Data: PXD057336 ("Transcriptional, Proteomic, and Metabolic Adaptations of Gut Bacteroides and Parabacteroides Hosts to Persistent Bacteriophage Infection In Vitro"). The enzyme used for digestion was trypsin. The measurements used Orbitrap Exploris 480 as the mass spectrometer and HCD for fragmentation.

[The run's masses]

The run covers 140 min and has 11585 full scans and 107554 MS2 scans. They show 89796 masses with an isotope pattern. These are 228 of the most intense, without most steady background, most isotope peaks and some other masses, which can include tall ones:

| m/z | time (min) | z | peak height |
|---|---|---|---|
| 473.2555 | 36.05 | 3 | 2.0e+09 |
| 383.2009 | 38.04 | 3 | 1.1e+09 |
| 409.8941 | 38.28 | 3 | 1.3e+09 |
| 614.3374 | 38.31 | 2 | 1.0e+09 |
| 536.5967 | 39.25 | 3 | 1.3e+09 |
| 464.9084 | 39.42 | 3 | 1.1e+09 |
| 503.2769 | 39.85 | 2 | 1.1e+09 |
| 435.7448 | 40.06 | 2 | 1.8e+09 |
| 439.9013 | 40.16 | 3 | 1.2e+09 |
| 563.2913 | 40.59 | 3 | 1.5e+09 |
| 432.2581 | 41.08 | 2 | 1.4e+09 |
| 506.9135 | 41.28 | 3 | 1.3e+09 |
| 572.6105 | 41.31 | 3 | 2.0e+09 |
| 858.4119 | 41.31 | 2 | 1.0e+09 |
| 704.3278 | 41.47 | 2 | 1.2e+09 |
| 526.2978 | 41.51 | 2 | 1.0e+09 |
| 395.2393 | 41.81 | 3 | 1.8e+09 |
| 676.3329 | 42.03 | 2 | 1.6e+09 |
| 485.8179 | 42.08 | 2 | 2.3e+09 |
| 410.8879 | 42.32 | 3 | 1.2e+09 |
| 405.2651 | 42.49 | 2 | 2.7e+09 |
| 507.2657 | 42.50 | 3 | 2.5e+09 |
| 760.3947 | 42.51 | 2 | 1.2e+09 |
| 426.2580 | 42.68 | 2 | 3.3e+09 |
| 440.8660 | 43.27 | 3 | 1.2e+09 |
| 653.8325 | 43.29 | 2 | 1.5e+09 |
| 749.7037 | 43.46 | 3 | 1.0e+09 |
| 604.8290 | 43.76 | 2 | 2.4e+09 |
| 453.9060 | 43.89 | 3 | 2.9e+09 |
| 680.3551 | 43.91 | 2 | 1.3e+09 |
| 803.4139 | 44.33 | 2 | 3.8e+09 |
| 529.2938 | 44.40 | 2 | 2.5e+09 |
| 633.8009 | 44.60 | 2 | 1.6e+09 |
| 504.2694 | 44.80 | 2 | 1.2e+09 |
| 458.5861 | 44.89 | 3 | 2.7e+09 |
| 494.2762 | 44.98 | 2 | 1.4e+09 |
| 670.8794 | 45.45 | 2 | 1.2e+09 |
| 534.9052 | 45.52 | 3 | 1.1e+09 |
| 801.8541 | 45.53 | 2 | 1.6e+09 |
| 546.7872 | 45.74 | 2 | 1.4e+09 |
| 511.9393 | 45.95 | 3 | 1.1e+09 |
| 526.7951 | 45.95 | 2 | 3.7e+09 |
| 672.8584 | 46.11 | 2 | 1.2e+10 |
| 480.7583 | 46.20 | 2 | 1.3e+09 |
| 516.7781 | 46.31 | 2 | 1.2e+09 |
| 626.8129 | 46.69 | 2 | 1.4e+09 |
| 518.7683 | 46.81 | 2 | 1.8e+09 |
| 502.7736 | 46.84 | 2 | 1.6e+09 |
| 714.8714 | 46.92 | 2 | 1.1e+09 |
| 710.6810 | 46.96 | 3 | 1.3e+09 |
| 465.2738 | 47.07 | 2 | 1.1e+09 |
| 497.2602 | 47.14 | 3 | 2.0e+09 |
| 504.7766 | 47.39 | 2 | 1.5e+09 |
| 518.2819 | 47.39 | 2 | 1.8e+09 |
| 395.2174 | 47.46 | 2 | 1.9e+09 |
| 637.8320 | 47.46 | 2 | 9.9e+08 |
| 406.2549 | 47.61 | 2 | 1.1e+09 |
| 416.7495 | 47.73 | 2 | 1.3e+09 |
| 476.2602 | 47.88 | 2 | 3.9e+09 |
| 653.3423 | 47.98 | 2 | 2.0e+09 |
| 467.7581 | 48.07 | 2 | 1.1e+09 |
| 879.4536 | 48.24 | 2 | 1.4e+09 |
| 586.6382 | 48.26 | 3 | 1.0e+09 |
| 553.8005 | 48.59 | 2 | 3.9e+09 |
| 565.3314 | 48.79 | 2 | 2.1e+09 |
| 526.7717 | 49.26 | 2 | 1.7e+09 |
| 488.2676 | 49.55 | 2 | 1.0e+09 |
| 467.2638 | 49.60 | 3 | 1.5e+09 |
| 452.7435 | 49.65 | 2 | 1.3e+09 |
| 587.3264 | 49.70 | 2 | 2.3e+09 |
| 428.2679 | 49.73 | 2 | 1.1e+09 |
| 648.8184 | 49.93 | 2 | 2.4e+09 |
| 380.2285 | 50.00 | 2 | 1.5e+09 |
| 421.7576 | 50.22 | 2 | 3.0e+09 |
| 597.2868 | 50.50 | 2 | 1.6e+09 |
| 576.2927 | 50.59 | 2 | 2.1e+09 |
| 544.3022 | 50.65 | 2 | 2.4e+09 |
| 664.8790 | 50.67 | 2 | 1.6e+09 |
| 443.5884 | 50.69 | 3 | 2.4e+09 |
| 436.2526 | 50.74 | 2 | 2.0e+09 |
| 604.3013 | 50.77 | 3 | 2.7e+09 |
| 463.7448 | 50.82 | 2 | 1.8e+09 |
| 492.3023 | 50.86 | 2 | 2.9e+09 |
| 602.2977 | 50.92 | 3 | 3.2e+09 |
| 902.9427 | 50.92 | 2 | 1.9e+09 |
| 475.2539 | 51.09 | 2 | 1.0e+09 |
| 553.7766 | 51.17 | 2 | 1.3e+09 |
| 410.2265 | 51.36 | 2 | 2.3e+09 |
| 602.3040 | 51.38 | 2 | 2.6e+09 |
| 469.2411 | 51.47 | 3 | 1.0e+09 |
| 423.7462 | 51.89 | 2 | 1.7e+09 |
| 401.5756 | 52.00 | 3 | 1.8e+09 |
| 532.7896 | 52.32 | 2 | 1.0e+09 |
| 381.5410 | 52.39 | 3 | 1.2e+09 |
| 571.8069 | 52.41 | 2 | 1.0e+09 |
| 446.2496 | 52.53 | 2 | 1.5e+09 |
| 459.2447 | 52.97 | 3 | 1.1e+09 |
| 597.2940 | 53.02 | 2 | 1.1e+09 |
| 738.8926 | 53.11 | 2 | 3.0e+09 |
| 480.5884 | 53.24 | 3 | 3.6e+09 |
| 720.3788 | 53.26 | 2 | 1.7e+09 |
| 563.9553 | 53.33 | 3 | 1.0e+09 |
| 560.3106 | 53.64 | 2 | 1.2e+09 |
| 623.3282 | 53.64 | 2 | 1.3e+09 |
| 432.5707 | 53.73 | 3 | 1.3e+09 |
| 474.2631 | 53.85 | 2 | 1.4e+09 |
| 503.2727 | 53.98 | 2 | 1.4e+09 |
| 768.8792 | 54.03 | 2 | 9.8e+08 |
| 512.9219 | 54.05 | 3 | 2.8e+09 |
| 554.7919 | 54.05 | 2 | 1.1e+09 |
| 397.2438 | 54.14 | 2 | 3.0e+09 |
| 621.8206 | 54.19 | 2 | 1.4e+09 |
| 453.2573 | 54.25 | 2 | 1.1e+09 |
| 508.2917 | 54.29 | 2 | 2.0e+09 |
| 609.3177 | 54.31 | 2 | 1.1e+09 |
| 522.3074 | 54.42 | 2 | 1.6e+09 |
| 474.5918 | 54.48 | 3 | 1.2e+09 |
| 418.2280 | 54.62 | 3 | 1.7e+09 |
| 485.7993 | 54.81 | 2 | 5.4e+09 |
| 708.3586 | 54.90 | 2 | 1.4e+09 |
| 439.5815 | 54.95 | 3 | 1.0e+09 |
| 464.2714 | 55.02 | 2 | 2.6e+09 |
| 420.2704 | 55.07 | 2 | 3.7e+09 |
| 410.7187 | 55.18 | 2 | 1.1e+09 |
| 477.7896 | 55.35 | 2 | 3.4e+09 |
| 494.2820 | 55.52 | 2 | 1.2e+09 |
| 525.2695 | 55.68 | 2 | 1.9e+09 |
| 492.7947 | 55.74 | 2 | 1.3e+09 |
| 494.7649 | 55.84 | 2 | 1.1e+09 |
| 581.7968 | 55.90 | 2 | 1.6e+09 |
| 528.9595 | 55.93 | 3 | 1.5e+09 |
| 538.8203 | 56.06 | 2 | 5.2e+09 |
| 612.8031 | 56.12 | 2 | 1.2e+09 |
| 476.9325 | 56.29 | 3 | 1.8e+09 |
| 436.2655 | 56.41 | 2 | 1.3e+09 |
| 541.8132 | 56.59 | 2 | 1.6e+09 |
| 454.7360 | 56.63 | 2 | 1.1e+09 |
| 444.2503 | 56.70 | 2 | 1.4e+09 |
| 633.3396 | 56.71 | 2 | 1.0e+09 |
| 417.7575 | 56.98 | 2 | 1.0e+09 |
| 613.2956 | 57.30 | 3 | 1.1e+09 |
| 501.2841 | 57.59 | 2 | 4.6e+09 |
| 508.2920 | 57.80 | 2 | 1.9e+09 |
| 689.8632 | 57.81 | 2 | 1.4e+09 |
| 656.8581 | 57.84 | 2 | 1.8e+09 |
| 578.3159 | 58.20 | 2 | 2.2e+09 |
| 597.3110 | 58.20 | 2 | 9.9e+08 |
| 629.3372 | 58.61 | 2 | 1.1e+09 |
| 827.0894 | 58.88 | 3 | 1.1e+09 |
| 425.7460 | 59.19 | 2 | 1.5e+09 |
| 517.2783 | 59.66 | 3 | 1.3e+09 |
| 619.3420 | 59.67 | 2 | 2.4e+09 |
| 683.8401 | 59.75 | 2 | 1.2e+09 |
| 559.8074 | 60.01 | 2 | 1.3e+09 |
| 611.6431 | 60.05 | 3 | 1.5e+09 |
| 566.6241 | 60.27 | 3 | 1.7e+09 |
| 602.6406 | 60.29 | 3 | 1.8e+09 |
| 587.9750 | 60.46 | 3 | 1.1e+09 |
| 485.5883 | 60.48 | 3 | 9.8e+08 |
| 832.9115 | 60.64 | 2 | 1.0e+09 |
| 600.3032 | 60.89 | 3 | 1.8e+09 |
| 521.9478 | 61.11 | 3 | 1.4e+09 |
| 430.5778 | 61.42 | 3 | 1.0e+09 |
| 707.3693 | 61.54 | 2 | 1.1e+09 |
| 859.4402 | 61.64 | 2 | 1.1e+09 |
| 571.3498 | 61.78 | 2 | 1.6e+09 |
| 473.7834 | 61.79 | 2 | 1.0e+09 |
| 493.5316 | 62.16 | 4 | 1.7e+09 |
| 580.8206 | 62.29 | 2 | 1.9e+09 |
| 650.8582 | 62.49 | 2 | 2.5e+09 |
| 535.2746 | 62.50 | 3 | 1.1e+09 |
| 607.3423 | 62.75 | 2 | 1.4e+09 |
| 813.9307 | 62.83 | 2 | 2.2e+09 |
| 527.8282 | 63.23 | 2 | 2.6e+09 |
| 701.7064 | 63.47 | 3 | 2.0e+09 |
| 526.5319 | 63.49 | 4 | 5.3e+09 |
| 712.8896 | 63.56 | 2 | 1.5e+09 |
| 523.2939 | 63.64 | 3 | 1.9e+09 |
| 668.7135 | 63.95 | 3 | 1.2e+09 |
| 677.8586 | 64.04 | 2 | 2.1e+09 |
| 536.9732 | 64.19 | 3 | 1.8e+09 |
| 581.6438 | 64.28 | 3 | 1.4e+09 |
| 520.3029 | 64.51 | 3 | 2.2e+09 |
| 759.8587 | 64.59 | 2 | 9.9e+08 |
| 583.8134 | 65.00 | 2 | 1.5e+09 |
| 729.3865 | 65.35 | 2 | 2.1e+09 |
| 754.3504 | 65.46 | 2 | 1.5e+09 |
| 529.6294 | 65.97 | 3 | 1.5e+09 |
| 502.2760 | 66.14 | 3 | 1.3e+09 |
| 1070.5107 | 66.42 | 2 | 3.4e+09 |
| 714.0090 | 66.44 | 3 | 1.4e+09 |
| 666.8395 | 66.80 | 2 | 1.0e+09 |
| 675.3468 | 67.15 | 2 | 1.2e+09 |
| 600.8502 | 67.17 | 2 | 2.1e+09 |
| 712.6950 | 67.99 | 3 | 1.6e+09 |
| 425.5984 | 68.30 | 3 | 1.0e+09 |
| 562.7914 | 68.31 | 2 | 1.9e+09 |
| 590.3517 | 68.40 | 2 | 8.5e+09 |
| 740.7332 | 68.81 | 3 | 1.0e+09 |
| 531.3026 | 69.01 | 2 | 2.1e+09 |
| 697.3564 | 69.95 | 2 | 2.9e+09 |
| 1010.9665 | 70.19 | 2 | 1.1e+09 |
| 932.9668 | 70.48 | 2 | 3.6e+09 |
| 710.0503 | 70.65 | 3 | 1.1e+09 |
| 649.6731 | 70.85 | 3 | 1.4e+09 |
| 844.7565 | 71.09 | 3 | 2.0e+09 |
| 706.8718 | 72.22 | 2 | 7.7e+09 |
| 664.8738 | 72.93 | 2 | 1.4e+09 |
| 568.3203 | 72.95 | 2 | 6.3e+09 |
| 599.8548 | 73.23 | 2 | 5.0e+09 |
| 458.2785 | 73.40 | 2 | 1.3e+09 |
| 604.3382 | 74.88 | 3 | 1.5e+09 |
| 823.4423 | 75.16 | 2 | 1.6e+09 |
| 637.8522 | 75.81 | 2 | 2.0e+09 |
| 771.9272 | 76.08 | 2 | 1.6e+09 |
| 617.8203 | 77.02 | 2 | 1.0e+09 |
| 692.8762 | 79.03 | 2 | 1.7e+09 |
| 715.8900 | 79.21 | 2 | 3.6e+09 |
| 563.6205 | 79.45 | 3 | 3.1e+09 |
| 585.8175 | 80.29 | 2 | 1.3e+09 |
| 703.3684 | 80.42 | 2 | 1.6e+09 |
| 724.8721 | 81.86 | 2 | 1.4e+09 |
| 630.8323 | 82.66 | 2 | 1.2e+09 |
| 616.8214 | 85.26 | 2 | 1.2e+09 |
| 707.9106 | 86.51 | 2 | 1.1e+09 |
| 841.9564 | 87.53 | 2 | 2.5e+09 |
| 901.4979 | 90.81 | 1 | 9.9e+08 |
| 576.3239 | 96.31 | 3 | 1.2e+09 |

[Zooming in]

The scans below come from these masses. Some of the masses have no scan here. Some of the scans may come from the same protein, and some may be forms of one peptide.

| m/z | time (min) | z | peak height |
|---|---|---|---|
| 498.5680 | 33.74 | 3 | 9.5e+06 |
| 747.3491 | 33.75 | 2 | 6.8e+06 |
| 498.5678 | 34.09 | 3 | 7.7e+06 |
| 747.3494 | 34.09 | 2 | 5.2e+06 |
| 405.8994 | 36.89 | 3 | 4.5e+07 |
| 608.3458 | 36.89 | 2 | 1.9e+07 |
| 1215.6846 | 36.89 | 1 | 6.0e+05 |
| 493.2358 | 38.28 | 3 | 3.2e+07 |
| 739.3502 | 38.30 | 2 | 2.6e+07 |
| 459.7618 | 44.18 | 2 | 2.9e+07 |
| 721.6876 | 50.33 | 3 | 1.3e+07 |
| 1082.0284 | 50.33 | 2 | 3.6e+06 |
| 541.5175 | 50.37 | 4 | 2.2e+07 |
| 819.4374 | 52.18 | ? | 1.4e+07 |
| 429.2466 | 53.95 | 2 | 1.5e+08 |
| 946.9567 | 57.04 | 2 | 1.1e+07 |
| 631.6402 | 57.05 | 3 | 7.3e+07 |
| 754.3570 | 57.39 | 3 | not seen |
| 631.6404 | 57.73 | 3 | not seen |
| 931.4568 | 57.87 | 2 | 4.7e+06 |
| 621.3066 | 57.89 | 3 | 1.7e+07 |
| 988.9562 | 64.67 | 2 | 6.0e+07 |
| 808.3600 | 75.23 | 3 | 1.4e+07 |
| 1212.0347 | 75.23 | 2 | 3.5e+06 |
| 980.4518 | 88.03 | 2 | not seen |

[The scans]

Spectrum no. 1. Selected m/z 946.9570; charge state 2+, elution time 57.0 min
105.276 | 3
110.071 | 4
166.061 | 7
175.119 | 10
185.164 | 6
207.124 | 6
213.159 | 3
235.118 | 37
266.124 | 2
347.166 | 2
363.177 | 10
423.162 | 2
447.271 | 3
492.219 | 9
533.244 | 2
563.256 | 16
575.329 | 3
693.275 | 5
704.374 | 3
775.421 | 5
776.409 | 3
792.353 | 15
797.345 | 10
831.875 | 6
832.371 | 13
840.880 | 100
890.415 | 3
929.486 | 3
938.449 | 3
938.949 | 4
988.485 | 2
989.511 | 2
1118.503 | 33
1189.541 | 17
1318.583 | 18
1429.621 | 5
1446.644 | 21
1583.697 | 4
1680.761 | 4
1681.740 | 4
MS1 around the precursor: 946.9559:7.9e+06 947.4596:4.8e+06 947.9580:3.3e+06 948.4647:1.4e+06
Annotation: 840.880 y14^2+, 235.118 int. PH, 1118.503 y9, 1446.644 y12, 1318.583 y11, 1189.541 y10, 563.256 int. PHQEA, 792.353 y13^2+, 832.371 y14-NH3^2+, 363.177 int. PHQ, 175.119 y1, 492.219 int. PHQE, 207.124 int. PH-CO, 831.875 y14-H2O^2+, 185.164 a2, 693.275 y5, 1429.621 y12-NH3, 938.949 precursor-NH3^2+ 13C, 110.071 imm(H), 1680.761 y14, 1583.697 y13, 213.159 b2, 704.374 b6, 575.329 b5, 938.449 precursor-NH3^2+, 447.271 b4, 890.415 y15^2+, 533.244 y4, 347.166 y3, 266.124 int. HQ
Plausible peptides:
- LVPHQEAPTNIC[+57.0215]WGDR	confident

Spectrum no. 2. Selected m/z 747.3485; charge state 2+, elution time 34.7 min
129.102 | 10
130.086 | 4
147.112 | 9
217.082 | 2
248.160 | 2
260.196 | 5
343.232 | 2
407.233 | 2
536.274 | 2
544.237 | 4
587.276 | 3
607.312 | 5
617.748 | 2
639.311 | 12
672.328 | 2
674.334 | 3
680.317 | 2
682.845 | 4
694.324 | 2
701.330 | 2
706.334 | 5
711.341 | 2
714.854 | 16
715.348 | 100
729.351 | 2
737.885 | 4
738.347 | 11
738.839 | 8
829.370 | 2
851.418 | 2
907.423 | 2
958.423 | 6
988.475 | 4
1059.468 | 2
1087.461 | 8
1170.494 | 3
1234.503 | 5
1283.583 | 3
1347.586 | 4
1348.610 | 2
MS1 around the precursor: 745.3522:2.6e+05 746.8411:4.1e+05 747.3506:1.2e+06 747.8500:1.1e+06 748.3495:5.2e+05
Annotation: 715.348 precursor-CH4SO^2+, 639.311 y10^2+, 738.347 precursor-H2O^2+, 129.102 y1-H2O, 147.112 y1, 1087.461 b9, 738.839 precursor-NH3^2+, 958.423 b8, 260.196 y2, 607.312 y10-CH4SO^2+, 1234.503 b10, 1347.586 b11, 130.086 y1-NH3, 544.237 b9^2+, 1170.494 b10-CH4SO, 587.276 b5, 1283.583 b11-CH4SO, 407.233 y3, 829.370 b7, 343.232 y3-CH4SO, 617.748 b10^2+, 701.330 b6, 217.082 b2, 907.423 y7, 536.274 y4, 1059.468 a9
Plausible peptides:
- SEVRDNQEEM[+15.9949]LK	confident

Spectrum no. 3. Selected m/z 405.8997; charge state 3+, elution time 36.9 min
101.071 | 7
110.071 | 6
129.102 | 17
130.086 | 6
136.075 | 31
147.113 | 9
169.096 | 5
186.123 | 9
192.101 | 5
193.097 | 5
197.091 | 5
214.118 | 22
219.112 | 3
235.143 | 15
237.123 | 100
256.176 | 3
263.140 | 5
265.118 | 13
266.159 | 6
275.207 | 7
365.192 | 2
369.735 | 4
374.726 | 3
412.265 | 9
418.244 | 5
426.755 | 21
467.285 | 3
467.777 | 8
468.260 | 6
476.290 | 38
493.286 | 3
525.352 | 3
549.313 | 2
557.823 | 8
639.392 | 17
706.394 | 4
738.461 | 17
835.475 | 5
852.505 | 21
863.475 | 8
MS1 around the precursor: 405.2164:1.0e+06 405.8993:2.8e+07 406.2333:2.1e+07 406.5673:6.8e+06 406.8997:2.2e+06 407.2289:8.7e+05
Annotation: 237.123 a2, 476.290 y8^2+, 136.075 imm(Y), 214.118 int. VN, 852.505 y7, 426.755 y7^2+, 639.392 y5, 129.102 y1-H2O, 738.461 y6, 235.143 int. YV-CO, 265.118 b2, 412.265 y3, 186.123 int. VN-CO, 147.113 y1, 467.777 y8-NH3^2+, 557.823 y9^2+, 275.207 y2, 266.159 int. HK, 130.086 y1-NH3, 110.071 imm(H), 263.140 int. YV, 418.244 y7-NH3^2+, 835.475 y7-NH3, 369.735 y6^2+, 525.352 y4, 493.286 int. NIHK, 549.313 y9-NH3^2+, 365.192 int. NIH
Plausible peptides:
- TYVNVNIHKK	confident

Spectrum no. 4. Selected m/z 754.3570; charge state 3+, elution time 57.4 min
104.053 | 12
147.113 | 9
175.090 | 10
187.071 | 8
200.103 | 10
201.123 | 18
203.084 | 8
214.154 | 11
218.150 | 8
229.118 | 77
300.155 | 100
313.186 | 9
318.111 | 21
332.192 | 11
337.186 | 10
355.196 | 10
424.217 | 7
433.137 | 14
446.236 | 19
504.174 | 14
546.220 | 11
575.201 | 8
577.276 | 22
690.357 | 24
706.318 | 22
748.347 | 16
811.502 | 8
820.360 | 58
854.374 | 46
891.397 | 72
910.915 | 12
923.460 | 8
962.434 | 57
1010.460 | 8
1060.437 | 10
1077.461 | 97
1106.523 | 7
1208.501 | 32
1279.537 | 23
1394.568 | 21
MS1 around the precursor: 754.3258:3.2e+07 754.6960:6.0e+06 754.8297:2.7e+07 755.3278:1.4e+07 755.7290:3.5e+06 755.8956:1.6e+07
Annotation: 854.374 y15^2+, 910.915 y16^2+, 214.154 a2, 313.186 b3, 1010.460 y18^2+, 1106.523 y9, 424.217 b4-NH3
Plausible peptides:
- QLAQLPDSC[+57.0215]AASADC[+57.0215]LEKQR	fairly confident
Looks chimeric with: IDAMDAANEMNNAK, 2+, precursor 754.33. Ions: 147.113 y1, 218.150 y2, 229.118 b2, 300.155 b3, 332.192 y3, 446.236 y4, 546.220 b5, 577.276 y5, 706.318 y6, 820.360 y7, 891.397 y8, 962.434 y9, 1077.461 y10, 1208.501 y11, 1279.537 y12, 1394.568 y13

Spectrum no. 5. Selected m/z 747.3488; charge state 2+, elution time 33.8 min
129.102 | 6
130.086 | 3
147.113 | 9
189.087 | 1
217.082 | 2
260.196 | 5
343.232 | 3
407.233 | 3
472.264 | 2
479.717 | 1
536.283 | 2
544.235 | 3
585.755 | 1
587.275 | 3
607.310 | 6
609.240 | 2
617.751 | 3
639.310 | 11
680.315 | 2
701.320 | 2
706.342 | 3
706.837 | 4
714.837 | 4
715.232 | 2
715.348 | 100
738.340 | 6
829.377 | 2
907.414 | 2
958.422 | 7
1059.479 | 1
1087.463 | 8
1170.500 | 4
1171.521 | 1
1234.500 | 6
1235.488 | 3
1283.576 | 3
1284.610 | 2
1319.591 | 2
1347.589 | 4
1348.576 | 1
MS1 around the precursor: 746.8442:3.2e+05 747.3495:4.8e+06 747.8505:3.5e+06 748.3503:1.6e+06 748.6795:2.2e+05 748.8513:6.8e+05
Same precursor as scan 2. Shared peaks include scan 2's b10, b10^2+, b11, y1, y2, y3, y7 and y10^2+.
Annotation: 715.348 precursor-CH4SO^2+, 639.310 y10^2+, 147.113 y1, 1087.463 b9, 958.422 b8, 607.310 y10-CH4SO^2+, 738.340 precursor-H2O^2+, 129.102 y1-H2O, 1234.500 b10, 260.196 y2, 1347.589 b11, 1170.500 b10-CH4SO, 130.086 y1-NH3, 544.235 b9^2+, 1283.576 b11-CH4SO, 617.751 b10^2+, 407.233 y3, 587.275 b5, 343.232 y3-CH4SO, 217.082 b2, 829.377 b7, 1319.591 a11, 609.240 b10-NH3^2+, 907.414 y7, 701.320 b6, 189.087 a2, 479.717 b8^2+
Plausible peptides:
- SEVRDNQEEM[+15.9949]LK	confident

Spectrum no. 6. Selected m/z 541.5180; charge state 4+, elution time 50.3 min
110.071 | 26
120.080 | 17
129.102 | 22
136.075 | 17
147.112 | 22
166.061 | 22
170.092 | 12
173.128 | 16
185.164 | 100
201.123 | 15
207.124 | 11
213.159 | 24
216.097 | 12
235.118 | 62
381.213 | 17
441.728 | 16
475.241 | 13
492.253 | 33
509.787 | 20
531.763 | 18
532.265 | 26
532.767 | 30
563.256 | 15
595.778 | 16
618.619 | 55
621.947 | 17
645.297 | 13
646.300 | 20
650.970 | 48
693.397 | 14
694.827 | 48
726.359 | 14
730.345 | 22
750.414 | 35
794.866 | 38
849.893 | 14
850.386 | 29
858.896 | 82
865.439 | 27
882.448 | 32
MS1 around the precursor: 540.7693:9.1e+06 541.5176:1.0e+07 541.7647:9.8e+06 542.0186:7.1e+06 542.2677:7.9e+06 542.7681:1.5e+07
Annotation: 185.164 a2, 858.896 y14^2+, 235.118 int. PH, 618.619 y15^3+, 650.970 y16^3+, 694.827 y11^2+, 794.866 y13^2+, 850.386 y14-NH3^2+, 110.071 imm(H), 213.159 b2, 730.345 y12^2+, 646.300 y10^2+, 595.778 y9^2+, 563.256 int. PHQEA, 849.893 y14-H2O^2+, 207.124 int. PH-CO
Plausible peptides:
- LVPHQEAPTNIC[+57.0215]WGDRNR	fairly confident
Looks chimeric with: GGTDGAQLSFK, 2+, precursor 540.77. Ions: 147.112 y1, 216.097 b3, 381.213 y3, 750.414 y7, 865.439 y8

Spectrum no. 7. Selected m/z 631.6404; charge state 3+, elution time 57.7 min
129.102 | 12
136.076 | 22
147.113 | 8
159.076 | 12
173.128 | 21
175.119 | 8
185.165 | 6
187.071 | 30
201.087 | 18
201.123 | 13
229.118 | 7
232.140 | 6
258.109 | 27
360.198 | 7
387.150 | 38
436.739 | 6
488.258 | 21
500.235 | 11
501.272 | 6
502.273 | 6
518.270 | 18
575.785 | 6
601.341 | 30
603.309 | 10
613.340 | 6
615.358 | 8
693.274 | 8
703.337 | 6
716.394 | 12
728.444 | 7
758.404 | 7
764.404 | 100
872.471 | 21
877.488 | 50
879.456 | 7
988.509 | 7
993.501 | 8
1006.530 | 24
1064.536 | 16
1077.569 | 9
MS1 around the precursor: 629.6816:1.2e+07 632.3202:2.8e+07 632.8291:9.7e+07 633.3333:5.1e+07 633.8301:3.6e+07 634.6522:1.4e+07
Annotation: 872.471 b8, 175.119 y1, 693.274 y5, 436.739 b8^2+, 185.165 a2
Plausible peptides:
- LVPHQEAPTNIC[+57.0215]WGDR	tentative
Looks chimeric with: DAAEIYIQQGR, 2+, precursor 632.32. Ions: 187.071 b2, 232.140 y2, 258.109 b3, 360.198 y3, 387.150 b4, 488.258 y4, 500.235 b5, 601.341 y5, 764.404 y6, 877.488 y7, 1006.530 y8, 1077.569 y9

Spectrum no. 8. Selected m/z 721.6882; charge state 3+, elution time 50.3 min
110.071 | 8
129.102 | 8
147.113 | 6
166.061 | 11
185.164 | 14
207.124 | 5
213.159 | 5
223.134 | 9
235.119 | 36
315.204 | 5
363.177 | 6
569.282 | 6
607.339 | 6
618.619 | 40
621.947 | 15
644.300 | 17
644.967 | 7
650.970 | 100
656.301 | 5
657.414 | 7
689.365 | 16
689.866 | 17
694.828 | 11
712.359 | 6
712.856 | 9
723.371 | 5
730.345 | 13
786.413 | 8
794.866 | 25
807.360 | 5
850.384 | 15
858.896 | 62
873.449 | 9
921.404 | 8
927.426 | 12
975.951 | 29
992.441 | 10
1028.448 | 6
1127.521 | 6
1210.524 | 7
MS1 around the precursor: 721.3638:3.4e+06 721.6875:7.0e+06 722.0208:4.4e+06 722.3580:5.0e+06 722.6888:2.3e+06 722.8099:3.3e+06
Same neutral mass as scan 6, at another charge and at about the same time. Shared peaks include that scan's b2, y11^2+, y12^2+, y13^2+, y14^2+, y15^3+ and y16^3+.
Annotation: 650.970 y16^3+, 858.896 y14^2+, 618.619 y15^3+, 975.951 y16^2+, 794.866 y13^2+, 850.384 y14-NH3^2+, 185.164 a2, 730.345 y12^2+, 927.426 y15^2+, 694.828 y11^2+, 223.134 y3^2+, 110.071 imm(H), 363.177 int. PHQ, 213.159 b2
Plausible peptides:
- LVPHQEAPTNIC[+57.0215]WGDRNR	fairly confident

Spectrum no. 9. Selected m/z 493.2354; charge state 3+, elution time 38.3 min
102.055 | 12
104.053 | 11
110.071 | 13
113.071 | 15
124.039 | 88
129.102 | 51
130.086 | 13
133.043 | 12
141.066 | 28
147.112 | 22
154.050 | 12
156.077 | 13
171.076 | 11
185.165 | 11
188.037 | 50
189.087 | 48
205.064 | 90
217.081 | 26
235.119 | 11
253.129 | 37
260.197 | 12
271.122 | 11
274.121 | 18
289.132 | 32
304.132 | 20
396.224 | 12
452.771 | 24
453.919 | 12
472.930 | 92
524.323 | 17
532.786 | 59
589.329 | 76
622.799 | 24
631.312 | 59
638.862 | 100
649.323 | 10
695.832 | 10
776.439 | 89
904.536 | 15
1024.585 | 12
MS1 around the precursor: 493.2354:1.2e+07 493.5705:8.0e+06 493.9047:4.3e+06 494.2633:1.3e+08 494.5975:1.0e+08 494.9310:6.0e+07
Relative to scan 2, this peptide measures about 16.00 Da lighter. The peaks in common include that scan's b2, y1 and y2. Moved by the same mass, divided by the ion's charge: scan 2's y10^2+ to 631.312.
Annotation: 631.312 y10^2+, 129.102 y1-H2O, 189.087 a2, 217.081 b2, 622.799 y10-NH3^2+, 147.112 y1, 130.086 y1-NH3, 260.197 y2, 102.055 imm(E), 104.053 imm(M), 649.323 y5, 695.832 y11^2+
Plausible peptides:
- SEVRDNQEEMLK	fairly confident

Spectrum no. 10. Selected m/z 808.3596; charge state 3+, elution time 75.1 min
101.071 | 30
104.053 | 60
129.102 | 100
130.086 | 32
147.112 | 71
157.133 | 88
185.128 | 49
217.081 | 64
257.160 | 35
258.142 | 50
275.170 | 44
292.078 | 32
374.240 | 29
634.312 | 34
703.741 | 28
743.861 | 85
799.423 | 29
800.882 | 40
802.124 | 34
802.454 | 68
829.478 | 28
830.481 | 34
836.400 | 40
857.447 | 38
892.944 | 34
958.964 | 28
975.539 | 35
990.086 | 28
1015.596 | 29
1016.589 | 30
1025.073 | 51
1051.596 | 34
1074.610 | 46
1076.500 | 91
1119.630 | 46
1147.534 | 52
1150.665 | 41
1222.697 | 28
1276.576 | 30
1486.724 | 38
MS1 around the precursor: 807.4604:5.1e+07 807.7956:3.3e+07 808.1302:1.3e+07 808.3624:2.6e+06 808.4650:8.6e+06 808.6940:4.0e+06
Annotation: 129.102 y1-H2O, 1076.500 y9, 157.133 int. LA-CO, 743.861 y13^2+, 147.112 y1, 217.081 b2, 104.053 imm(M), 1147.534 y10, 258.142 y2-NH3, 185.128 int. LA, 275.170 y2, 800.882 y14^2+, 836.400 y15^2+, 1486.724 y13, 257.160 y2-H2O, 892.944 y16^2+, 130.086 y1-NH3, 292.078 int. MC[+57.0215], 1276.576 y11, 101.071 imm(Q)
Plausible peptides:
- TDMC[+57.0215]MLANPLEAPSHYDTTQK	confident

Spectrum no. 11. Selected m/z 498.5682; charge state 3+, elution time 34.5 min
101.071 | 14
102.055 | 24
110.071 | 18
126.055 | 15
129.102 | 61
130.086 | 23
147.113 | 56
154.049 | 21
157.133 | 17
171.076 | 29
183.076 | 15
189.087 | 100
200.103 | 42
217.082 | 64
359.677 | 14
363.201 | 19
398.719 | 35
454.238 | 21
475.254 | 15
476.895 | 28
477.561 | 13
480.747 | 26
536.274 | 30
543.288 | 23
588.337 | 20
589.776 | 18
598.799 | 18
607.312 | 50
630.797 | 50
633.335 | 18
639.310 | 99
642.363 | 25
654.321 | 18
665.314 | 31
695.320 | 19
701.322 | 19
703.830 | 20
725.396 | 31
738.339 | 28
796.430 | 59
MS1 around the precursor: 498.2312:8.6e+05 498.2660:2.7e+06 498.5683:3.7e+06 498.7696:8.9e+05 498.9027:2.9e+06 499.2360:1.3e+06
The same neutral mass as scan 5, at another charge. Recurring here: that scan's b2, b6, y1 and y10^2+.
Annotation: 189.087 a2, 639.310 y10^2+, 217.082 b2, 129.102 y1-H2O, 147.113 y1, 630.797 y10-NH3^2+, 607.312 y10-CH4SO^2+, 665.314 y5, 536.274 y4, 102.055 imm(E), 130.086 y1-NH3, 454.238 b4-H2O, 703.830 y11^2+, 701.322 b6, 695.320 y11-NH3^2+, 589.776 y9^2+, 101.071 imm(Q)
Plausible peptides:
- SEVRDNQEEM[+15.9949]LK	confident
Looks chimeric with: AQAHIEAGAK, 2+, precursor 498.27. Ions: 200.103 b2, 475.254 y5, 588.337 y6, 725.396 y7, 796.430 y8

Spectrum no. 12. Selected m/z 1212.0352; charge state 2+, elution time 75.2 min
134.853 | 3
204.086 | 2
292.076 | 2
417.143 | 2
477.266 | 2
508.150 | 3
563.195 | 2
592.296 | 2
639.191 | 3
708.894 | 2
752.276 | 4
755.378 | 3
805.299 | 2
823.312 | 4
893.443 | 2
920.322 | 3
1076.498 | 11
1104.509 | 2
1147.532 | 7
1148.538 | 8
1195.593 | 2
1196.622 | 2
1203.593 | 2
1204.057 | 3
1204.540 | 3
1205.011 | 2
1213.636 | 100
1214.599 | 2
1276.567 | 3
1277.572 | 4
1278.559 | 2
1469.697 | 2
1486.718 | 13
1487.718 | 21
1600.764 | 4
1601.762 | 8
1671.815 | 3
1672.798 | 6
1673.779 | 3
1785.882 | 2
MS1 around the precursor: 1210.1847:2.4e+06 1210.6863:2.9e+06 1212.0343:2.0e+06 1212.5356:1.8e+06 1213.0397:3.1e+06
The same neutral mass as scan 10, at another charge and at about the same time. Recurring here: that scan's y9, y10, y11 and y13.
Annotation: 1487.718 y13 13C, 1486.718 y13, 1076.498 y9, 1148.538 y10 13C, 1147.532 y10, 1600.764 y14, 1277.572 y11 13C, 823.312 b7, 752.276 b6, 639.191 b5, 508.150 b4, 920.322 b8-NH3, 1671.815 y15, 1276.567 y11, 477.266 y4, 1469.697 y13-NH3, 805.299 b7-H2O, 592.296 y5
Plausible peptides:
- TDMC[+57.0215]MLANPLEAPSHYDTTQK	confident

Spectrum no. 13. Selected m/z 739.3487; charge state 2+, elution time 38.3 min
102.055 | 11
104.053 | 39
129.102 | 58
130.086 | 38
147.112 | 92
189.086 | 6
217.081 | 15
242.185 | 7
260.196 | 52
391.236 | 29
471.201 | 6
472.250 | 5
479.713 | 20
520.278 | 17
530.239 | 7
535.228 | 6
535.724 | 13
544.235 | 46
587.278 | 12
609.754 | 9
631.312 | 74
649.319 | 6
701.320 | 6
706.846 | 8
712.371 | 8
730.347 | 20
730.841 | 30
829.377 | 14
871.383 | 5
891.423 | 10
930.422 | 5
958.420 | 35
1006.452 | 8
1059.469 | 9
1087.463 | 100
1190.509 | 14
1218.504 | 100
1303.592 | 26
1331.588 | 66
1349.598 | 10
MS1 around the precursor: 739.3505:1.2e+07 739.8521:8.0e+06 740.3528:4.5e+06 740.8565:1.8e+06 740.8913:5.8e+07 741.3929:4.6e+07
The same neutral mass as scan 9, at another charge and at about the same time. Shared peaks include that scan's b2, y1, y2, y5 and y10^2+.
Annotation: 1218.504 b10, 1087.463 b9, 147.112 y1, 631.312 y10^2+, 1331.588 b11, 129.102 y1-H2O, 260.196 y2, 544.235 b9^2+, 104.053 imm(M), 130.086 y1-NH3, 958.420 b8, 730.841 precursor-NH3^2+, 391.236 y3, 1303.592 a11, 479.713 b8^2+, 730.347 precursor-H2O^2+, 520.278 y4, 217.081 b2, 829.377 b7, 1190.509 a10, 535.724 b9-NH3^2+, 587.278 b5, 102.055 imm(E), 891.423 y7, 1059.469 a9, 609.754 b10^2+, 1006.452 y8, 242.185 y2-H2O, 649.319 y5, 701.320 b6, 189.086 a2, 471.201 b8-NH3^2+, 535.228 b9-H2O^2+, 930.422 a8, 472.250 b4
Plausible peptides:
- SEVRDNQEEMLK	confident

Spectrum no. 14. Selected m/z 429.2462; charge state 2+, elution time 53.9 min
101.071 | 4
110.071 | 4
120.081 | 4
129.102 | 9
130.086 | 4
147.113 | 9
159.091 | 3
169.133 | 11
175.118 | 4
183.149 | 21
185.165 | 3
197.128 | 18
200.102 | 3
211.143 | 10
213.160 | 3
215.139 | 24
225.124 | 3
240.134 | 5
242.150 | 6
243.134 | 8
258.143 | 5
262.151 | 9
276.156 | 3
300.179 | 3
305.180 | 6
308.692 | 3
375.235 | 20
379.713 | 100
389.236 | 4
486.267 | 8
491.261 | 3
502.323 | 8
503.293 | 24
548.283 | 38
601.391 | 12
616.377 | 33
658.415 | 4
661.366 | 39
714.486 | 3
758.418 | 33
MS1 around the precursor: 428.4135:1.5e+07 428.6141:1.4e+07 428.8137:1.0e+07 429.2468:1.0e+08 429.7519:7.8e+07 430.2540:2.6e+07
Annotation: 379.713 y7^2+, 661.366 y6, 548.283 y5, 758.418 y7, 183.149 int. PL-CO, 197.128 b2, 169.133 a2, 211.143 int. PL, 147.113 y1, 129.102 y1-H2O, 305.180 y3, 130.086 y1-NH3, 491.261 y4, 159.091 imm(W)
Plausible peptides:
- VPLGWSAK	confident
Looks chimeric with: GSIVIIEK, 2+, precursor 429.77. Ions: 258.143 b3, 276.156 y2, 389.236 y3, 502.323 y4, 601.391 y5

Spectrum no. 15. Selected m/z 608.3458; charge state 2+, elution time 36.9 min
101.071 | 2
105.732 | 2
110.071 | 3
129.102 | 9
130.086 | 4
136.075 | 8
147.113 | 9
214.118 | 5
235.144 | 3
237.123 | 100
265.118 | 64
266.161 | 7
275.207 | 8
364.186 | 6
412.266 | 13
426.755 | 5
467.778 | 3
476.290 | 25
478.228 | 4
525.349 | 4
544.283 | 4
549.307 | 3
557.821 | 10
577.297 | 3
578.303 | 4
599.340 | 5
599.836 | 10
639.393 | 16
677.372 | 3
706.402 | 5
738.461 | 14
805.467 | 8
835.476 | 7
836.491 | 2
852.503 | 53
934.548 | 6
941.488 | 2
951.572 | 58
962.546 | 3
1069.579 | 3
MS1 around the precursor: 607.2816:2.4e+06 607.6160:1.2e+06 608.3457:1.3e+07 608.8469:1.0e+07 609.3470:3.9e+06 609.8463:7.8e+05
Same neutral mass as scan 3, at another charge and at about the same time. Shared peaks include scan 3's y3, y4, y5, y6, y7, y7^2+, y8^2+ and y9^2+.
Annotation: 237.123 a2, 265.118 b2, 951.572 y8, 852.503 y7, 476.290 y8^2+, 639.393 y5, 738.461 y6, 412.266 y3, 599.836 precursor-NH3^2+, 557.821 y9^2+, 129.102 y1-H2O, 147.113 y1, 136.075 imm(Y), 275.207 y2, 835.476 y7-NH3, 266.161 int. HK, 934.548 y8-NH3, 364.186 b3, 599.340 precursor-H2O^2+, 426.755 y7^2+, 214.118 int. VN, 525.349 y4, 130.086 y1-NH3, 478.228 b4, 467.778 y8-NH3^2+, 1069.579 b9, 110.071 imm(H), 577.297 b5, 549.307 y9-NH3^2+, 941.488 b8
Plausible peptides:
- TYVNVNIHKK	confident

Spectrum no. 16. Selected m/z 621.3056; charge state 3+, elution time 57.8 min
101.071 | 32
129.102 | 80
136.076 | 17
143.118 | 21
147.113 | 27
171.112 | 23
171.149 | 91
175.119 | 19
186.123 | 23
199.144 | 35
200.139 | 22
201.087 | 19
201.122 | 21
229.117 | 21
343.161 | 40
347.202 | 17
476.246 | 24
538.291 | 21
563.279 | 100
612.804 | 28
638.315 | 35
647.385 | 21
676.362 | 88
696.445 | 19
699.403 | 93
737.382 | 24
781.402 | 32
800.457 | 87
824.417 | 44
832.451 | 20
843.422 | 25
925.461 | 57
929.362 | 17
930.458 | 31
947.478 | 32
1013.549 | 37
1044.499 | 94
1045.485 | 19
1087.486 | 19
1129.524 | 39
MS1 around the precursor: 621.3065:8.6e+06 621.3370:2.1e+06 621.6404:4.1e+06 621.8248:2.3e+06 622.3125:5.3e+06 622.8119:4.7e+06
Annotation: 563.279 y5, 676.362 y6, 947.478 y9, 101.071 imm(Q), 781.402 y14^2+, 930.458 y9-NH3, 476.246 y4, 538.291 y10^2+, 832.451 y8, 1087.486 b10, 175.119 y1, 347.202 y3
Plausible peptides:
- DGQNQMLKDGVLSETAR	confident
Looks chimeric with: IGM[+15.9949]TSVFSAEGK, 2+, precursor 621.80. Ions: 147.113 y1, 171.112 b2, 638.315 y6, 737.382 y7, 824.417 y8, 925.461 y9, 1129.524 y11

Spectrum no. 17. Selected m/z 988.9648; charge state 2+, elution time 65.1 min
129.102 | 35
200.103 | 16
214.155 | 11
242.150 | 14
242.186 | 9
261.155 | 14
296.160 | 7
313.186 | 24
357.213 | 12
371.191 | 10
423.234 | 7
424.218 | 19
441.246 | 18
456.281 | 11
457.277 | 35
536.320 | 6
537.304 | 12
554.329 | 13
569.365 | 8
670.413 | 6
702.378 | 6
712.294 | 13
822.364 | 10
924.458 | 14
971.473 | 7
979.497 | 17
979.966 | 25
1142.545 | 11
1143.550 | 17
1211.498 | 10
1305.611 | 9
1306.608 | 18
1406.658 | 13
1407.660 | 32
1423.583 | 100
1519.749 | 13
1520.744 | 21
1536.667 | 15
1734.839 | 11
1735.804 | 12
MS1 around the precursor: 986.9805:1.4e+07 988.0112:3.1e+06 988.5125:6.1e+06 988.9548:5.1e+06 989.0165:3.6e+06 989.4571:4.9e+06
Annotation: 1423.583 y13, 129.102 y1-H2O, 313.186 b3, 424.218 b4-NH3, 441.246 b4, 200.103 int. AQ, 1536.667 y14, 242.150 b2, 712.294 y13^2+, 554.329 b5, 537.304 b5-NH3, 214.155 a2, 1211.498 y11, 822.364 y7, 296.160 b3-NH3, 423.234 b4-H2O, 536.320 b5-H2O
Plausible peptides:
- QLAQLPDSC[+57.0215]AASADC[+57.0215]LEK	fairly confident
Looks chimeric with: LKDVLTYYNYSGTPVNK, 2+, precursor 988.01. Ions: 242.186 b2, 261.155 y2, 357.213 b3, 456.281 b4, 457.277 y4, 569.365 b5, 670.413 b6, 702.378 y7, 1142.545 y10, 1305.611 y11, 1406.658 y12, 1519.749 y13

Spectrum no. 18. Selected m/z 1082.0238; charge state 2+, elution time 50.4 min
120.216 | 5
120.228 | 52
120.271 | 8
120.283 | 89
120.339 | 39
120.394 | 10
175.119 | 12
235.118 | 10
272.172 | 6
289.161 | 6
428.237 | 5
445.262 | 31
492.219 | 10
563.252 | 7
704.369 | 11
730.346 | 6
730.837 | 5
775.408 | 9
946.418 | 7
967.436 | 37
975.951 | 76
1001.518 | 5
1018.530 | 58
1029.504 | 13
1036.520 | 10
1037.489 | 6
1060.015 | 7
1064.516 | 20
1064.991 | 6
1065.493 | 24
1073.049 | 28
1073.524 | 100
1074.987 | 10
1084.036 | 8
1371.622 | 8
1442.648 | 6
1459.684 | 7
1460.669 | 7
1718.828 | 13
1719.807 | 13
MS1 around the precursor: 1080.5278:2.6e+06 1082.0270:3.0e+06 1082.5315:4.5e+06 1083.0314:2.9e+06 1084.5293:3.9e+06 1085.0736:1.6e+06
Compared with scan 1, this peptide measures about 270.13 Da heavier. The peaks in common include scan 1's b6 and y1. Moved by the same mass, divided by the ion's charge: that scan's y10 to 1459.684 (y12 here), y14^2+ to 975.951 (y16^2+ here).
Annotation: 975.951 y16^2+, 967.436 y16-NH3^2+, 445.262 y3, 175.119 y1, 704.369 b6, 235.118 int. PH, 492.219 int. PHQE, 775.408 b7, 1371.622 y11-NH3, 563.252 int. PHQEA, 1459.684 y12, 289.161 y2, 1442.648 y12-NH3, 730.346 y12^2+, 428.237 y3-NH3
Plausible peptides:
- LVPHQEAPTNIC[+57.0215]WGDRNR	fairly confident

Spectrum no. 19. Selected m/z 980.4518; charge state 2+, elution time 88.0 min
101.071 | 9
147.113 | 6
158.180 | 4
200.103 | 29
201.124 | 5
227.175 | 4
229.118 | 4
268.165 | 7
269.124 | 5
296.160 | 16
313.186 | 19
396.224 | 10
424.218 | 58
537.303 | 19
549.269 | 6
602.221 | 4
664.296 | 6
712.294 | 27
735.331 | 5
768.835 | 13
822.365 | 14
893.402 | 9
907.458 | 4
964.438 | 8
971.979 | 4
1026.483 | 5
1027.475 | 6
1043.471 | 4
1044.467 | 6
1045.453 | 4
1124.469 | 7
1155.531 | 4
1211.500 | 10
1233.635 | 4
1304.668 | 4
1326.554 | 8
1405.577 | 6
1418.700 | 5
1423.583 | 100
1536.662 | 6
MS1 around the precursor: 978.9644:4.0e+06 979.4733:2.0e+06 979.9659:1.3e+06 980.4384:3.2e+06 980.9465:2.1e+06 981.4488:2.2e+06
Compared with scan 17, this peptide measures about 17.03 Da lighter. The peaks in common include that scan's y7, y11, y13, y13^2+ and y14. Shifted by that mass: scan 17's b3 to 296.160, b4 to 424.218, b5 to 537.303.
Annotation: 1423.583 y13, 424.218 b4, 200.103 int. AQ, 712.294 y13^2+, 313.186 int. LAQ, 537.303 b5, 296.160 b3, 822.365 y7, 768.835 y14^2+, 1211.500 y11, 396.224 a4, 101.071 imm(Q), 893.402 y8, 964.438 y9, 268.165 a3, 1124.469 y10, 664.296 y5, 1536.662 y14, 147.113 y1, 549.269 y4, 1405.577 y13-H2O, 735.331 y6, 602.221 int. PDSC[+57.0215]AA
Plausible peptides:
- [-17.0265]-QLAQLPDSC[+57.0215]AASADC[+57.0215]LEK	fairly confident

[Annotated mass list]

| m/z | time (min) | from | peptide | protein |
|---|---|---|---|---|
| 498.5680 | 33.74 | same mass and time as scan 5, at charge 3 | SEVRDNQEEM[+15.9949]LK | Glutamine synthetase (A0A412P7W7) |
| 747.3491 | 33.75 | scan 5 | SEVRDNQEEM[+15.9949]LK | Glutamine synthetase (A0A412P7W7) |
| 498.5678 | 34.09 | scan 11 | SEVRDNQEEM[+15.9949]LK | Glutamine synthetase (A0A412P7W7) |
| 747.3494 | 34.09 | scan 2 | SEVRDNQEEM[+15.9949]LK | Glutamine synthetase (A0A412P7W7) |
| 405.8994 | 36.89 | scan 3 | TYVNVNIHKK | Glutamine synthetase (A0A412P7W7) |
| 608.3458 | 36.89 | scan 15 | TYVNVNIHKK | Glutamine synthetase (A0A412P7W7) |
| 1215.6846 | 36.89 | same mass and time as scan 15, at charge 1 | TYVNVNIHKK | Glutamine synthetase (A0A412P7W7) |
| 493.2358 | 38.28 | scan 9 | SEVRDNQEEMLK | Glutamine synthetase (A0A412P7W7) |
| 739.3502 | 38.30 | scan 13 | SEVRDNQEEMLK | Glutamine synthetase (A0A412P7W7) |
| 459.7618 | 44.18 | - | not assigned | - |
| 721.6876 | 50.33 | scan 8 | LVPHQEAPTNIC[+57.0215]WGDRNR | Glutamine synthetase (A0A412P7W7) |
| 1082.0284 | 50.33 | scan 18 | LVPHQEAPTNIC[+57.0215]WGDRNR | Glutamine synthetase (A0A412P7W7) |
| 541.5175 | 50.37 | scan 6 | LVPHQEAPTNIC[+57.0215]WGDRNR | Glutamine synthetase (A0A412P7W7) |
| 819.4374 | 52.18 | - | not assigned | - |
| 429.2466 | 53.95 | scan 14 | VPLGWSAK | Glutamine synthetase (A0A412P7W7) |
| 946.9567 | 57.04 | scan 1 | LVPHQEAPTNIC[+57.0215]WGDR | Glutamine synthetase (A0A412P7W7) |
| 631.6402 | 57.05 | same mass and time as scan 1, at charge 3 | LVPHQEAPTNIC[+57.0215]WGDR | Glutamine synthetase (A0A412P7W7) |
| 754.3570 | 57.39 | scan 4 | QLAQLPDSC[+57.0215]AASADC[+57.0215]LEKQR | Glutamine synthetase (A0A412P7W7) |
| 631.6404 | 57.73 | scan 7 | LVPHQEAPTNIC[+57.0215]WGDR (uncertain) | Glutamine synthetase (A0A412P7W7), if the peptide is right |
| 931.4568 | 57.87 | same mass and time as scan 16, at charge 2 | DGQNQMLKDGVLSETAR | Glutamine synthetase (A0A412P7W7) |
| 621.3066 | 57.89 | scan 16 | DGQNQMLKDGVLSETAR | Glutamine synthetase (A0A412P7W7) |
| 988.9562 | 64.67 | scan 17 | QLAQLPDSC[+57.0215]AASADC[+57.0215]LEK | Glutamine synthetase (A0A412P7W7) |
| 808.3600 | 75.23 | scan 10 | TDMC[+57.0215]MLANPLEAPSHYDTTQK | Glutamine synthetase (A0A412P7W7) |
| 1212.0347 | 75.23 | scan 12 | TDMC[+57.0215]MLANPLEAPSHYDTTQK | Glutamine synthetase (A0A412P7W7) |
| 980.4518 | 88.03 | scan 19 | [-17.0265]-QLAQLPDSC[+57.0215]AASADC[+57.0215]LEK | Glutamine synthetase (A0A412P7W7) |

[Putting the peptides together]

- Scans 1, 2, 3, 4, 5, 6, 8, 9, 10, 11, 12, 13, 14, 15, 16, 17, 18 and 19: 9 peptides of Glutamine synthetase (DWX27_13175, A0A412P7W7, Bacteroides intestinalis). These scans cover residues 278-294, 321-338, 344-372, 413-422, 430-449 and 480-491 of its 500 residues. Scan 7 may belong here too.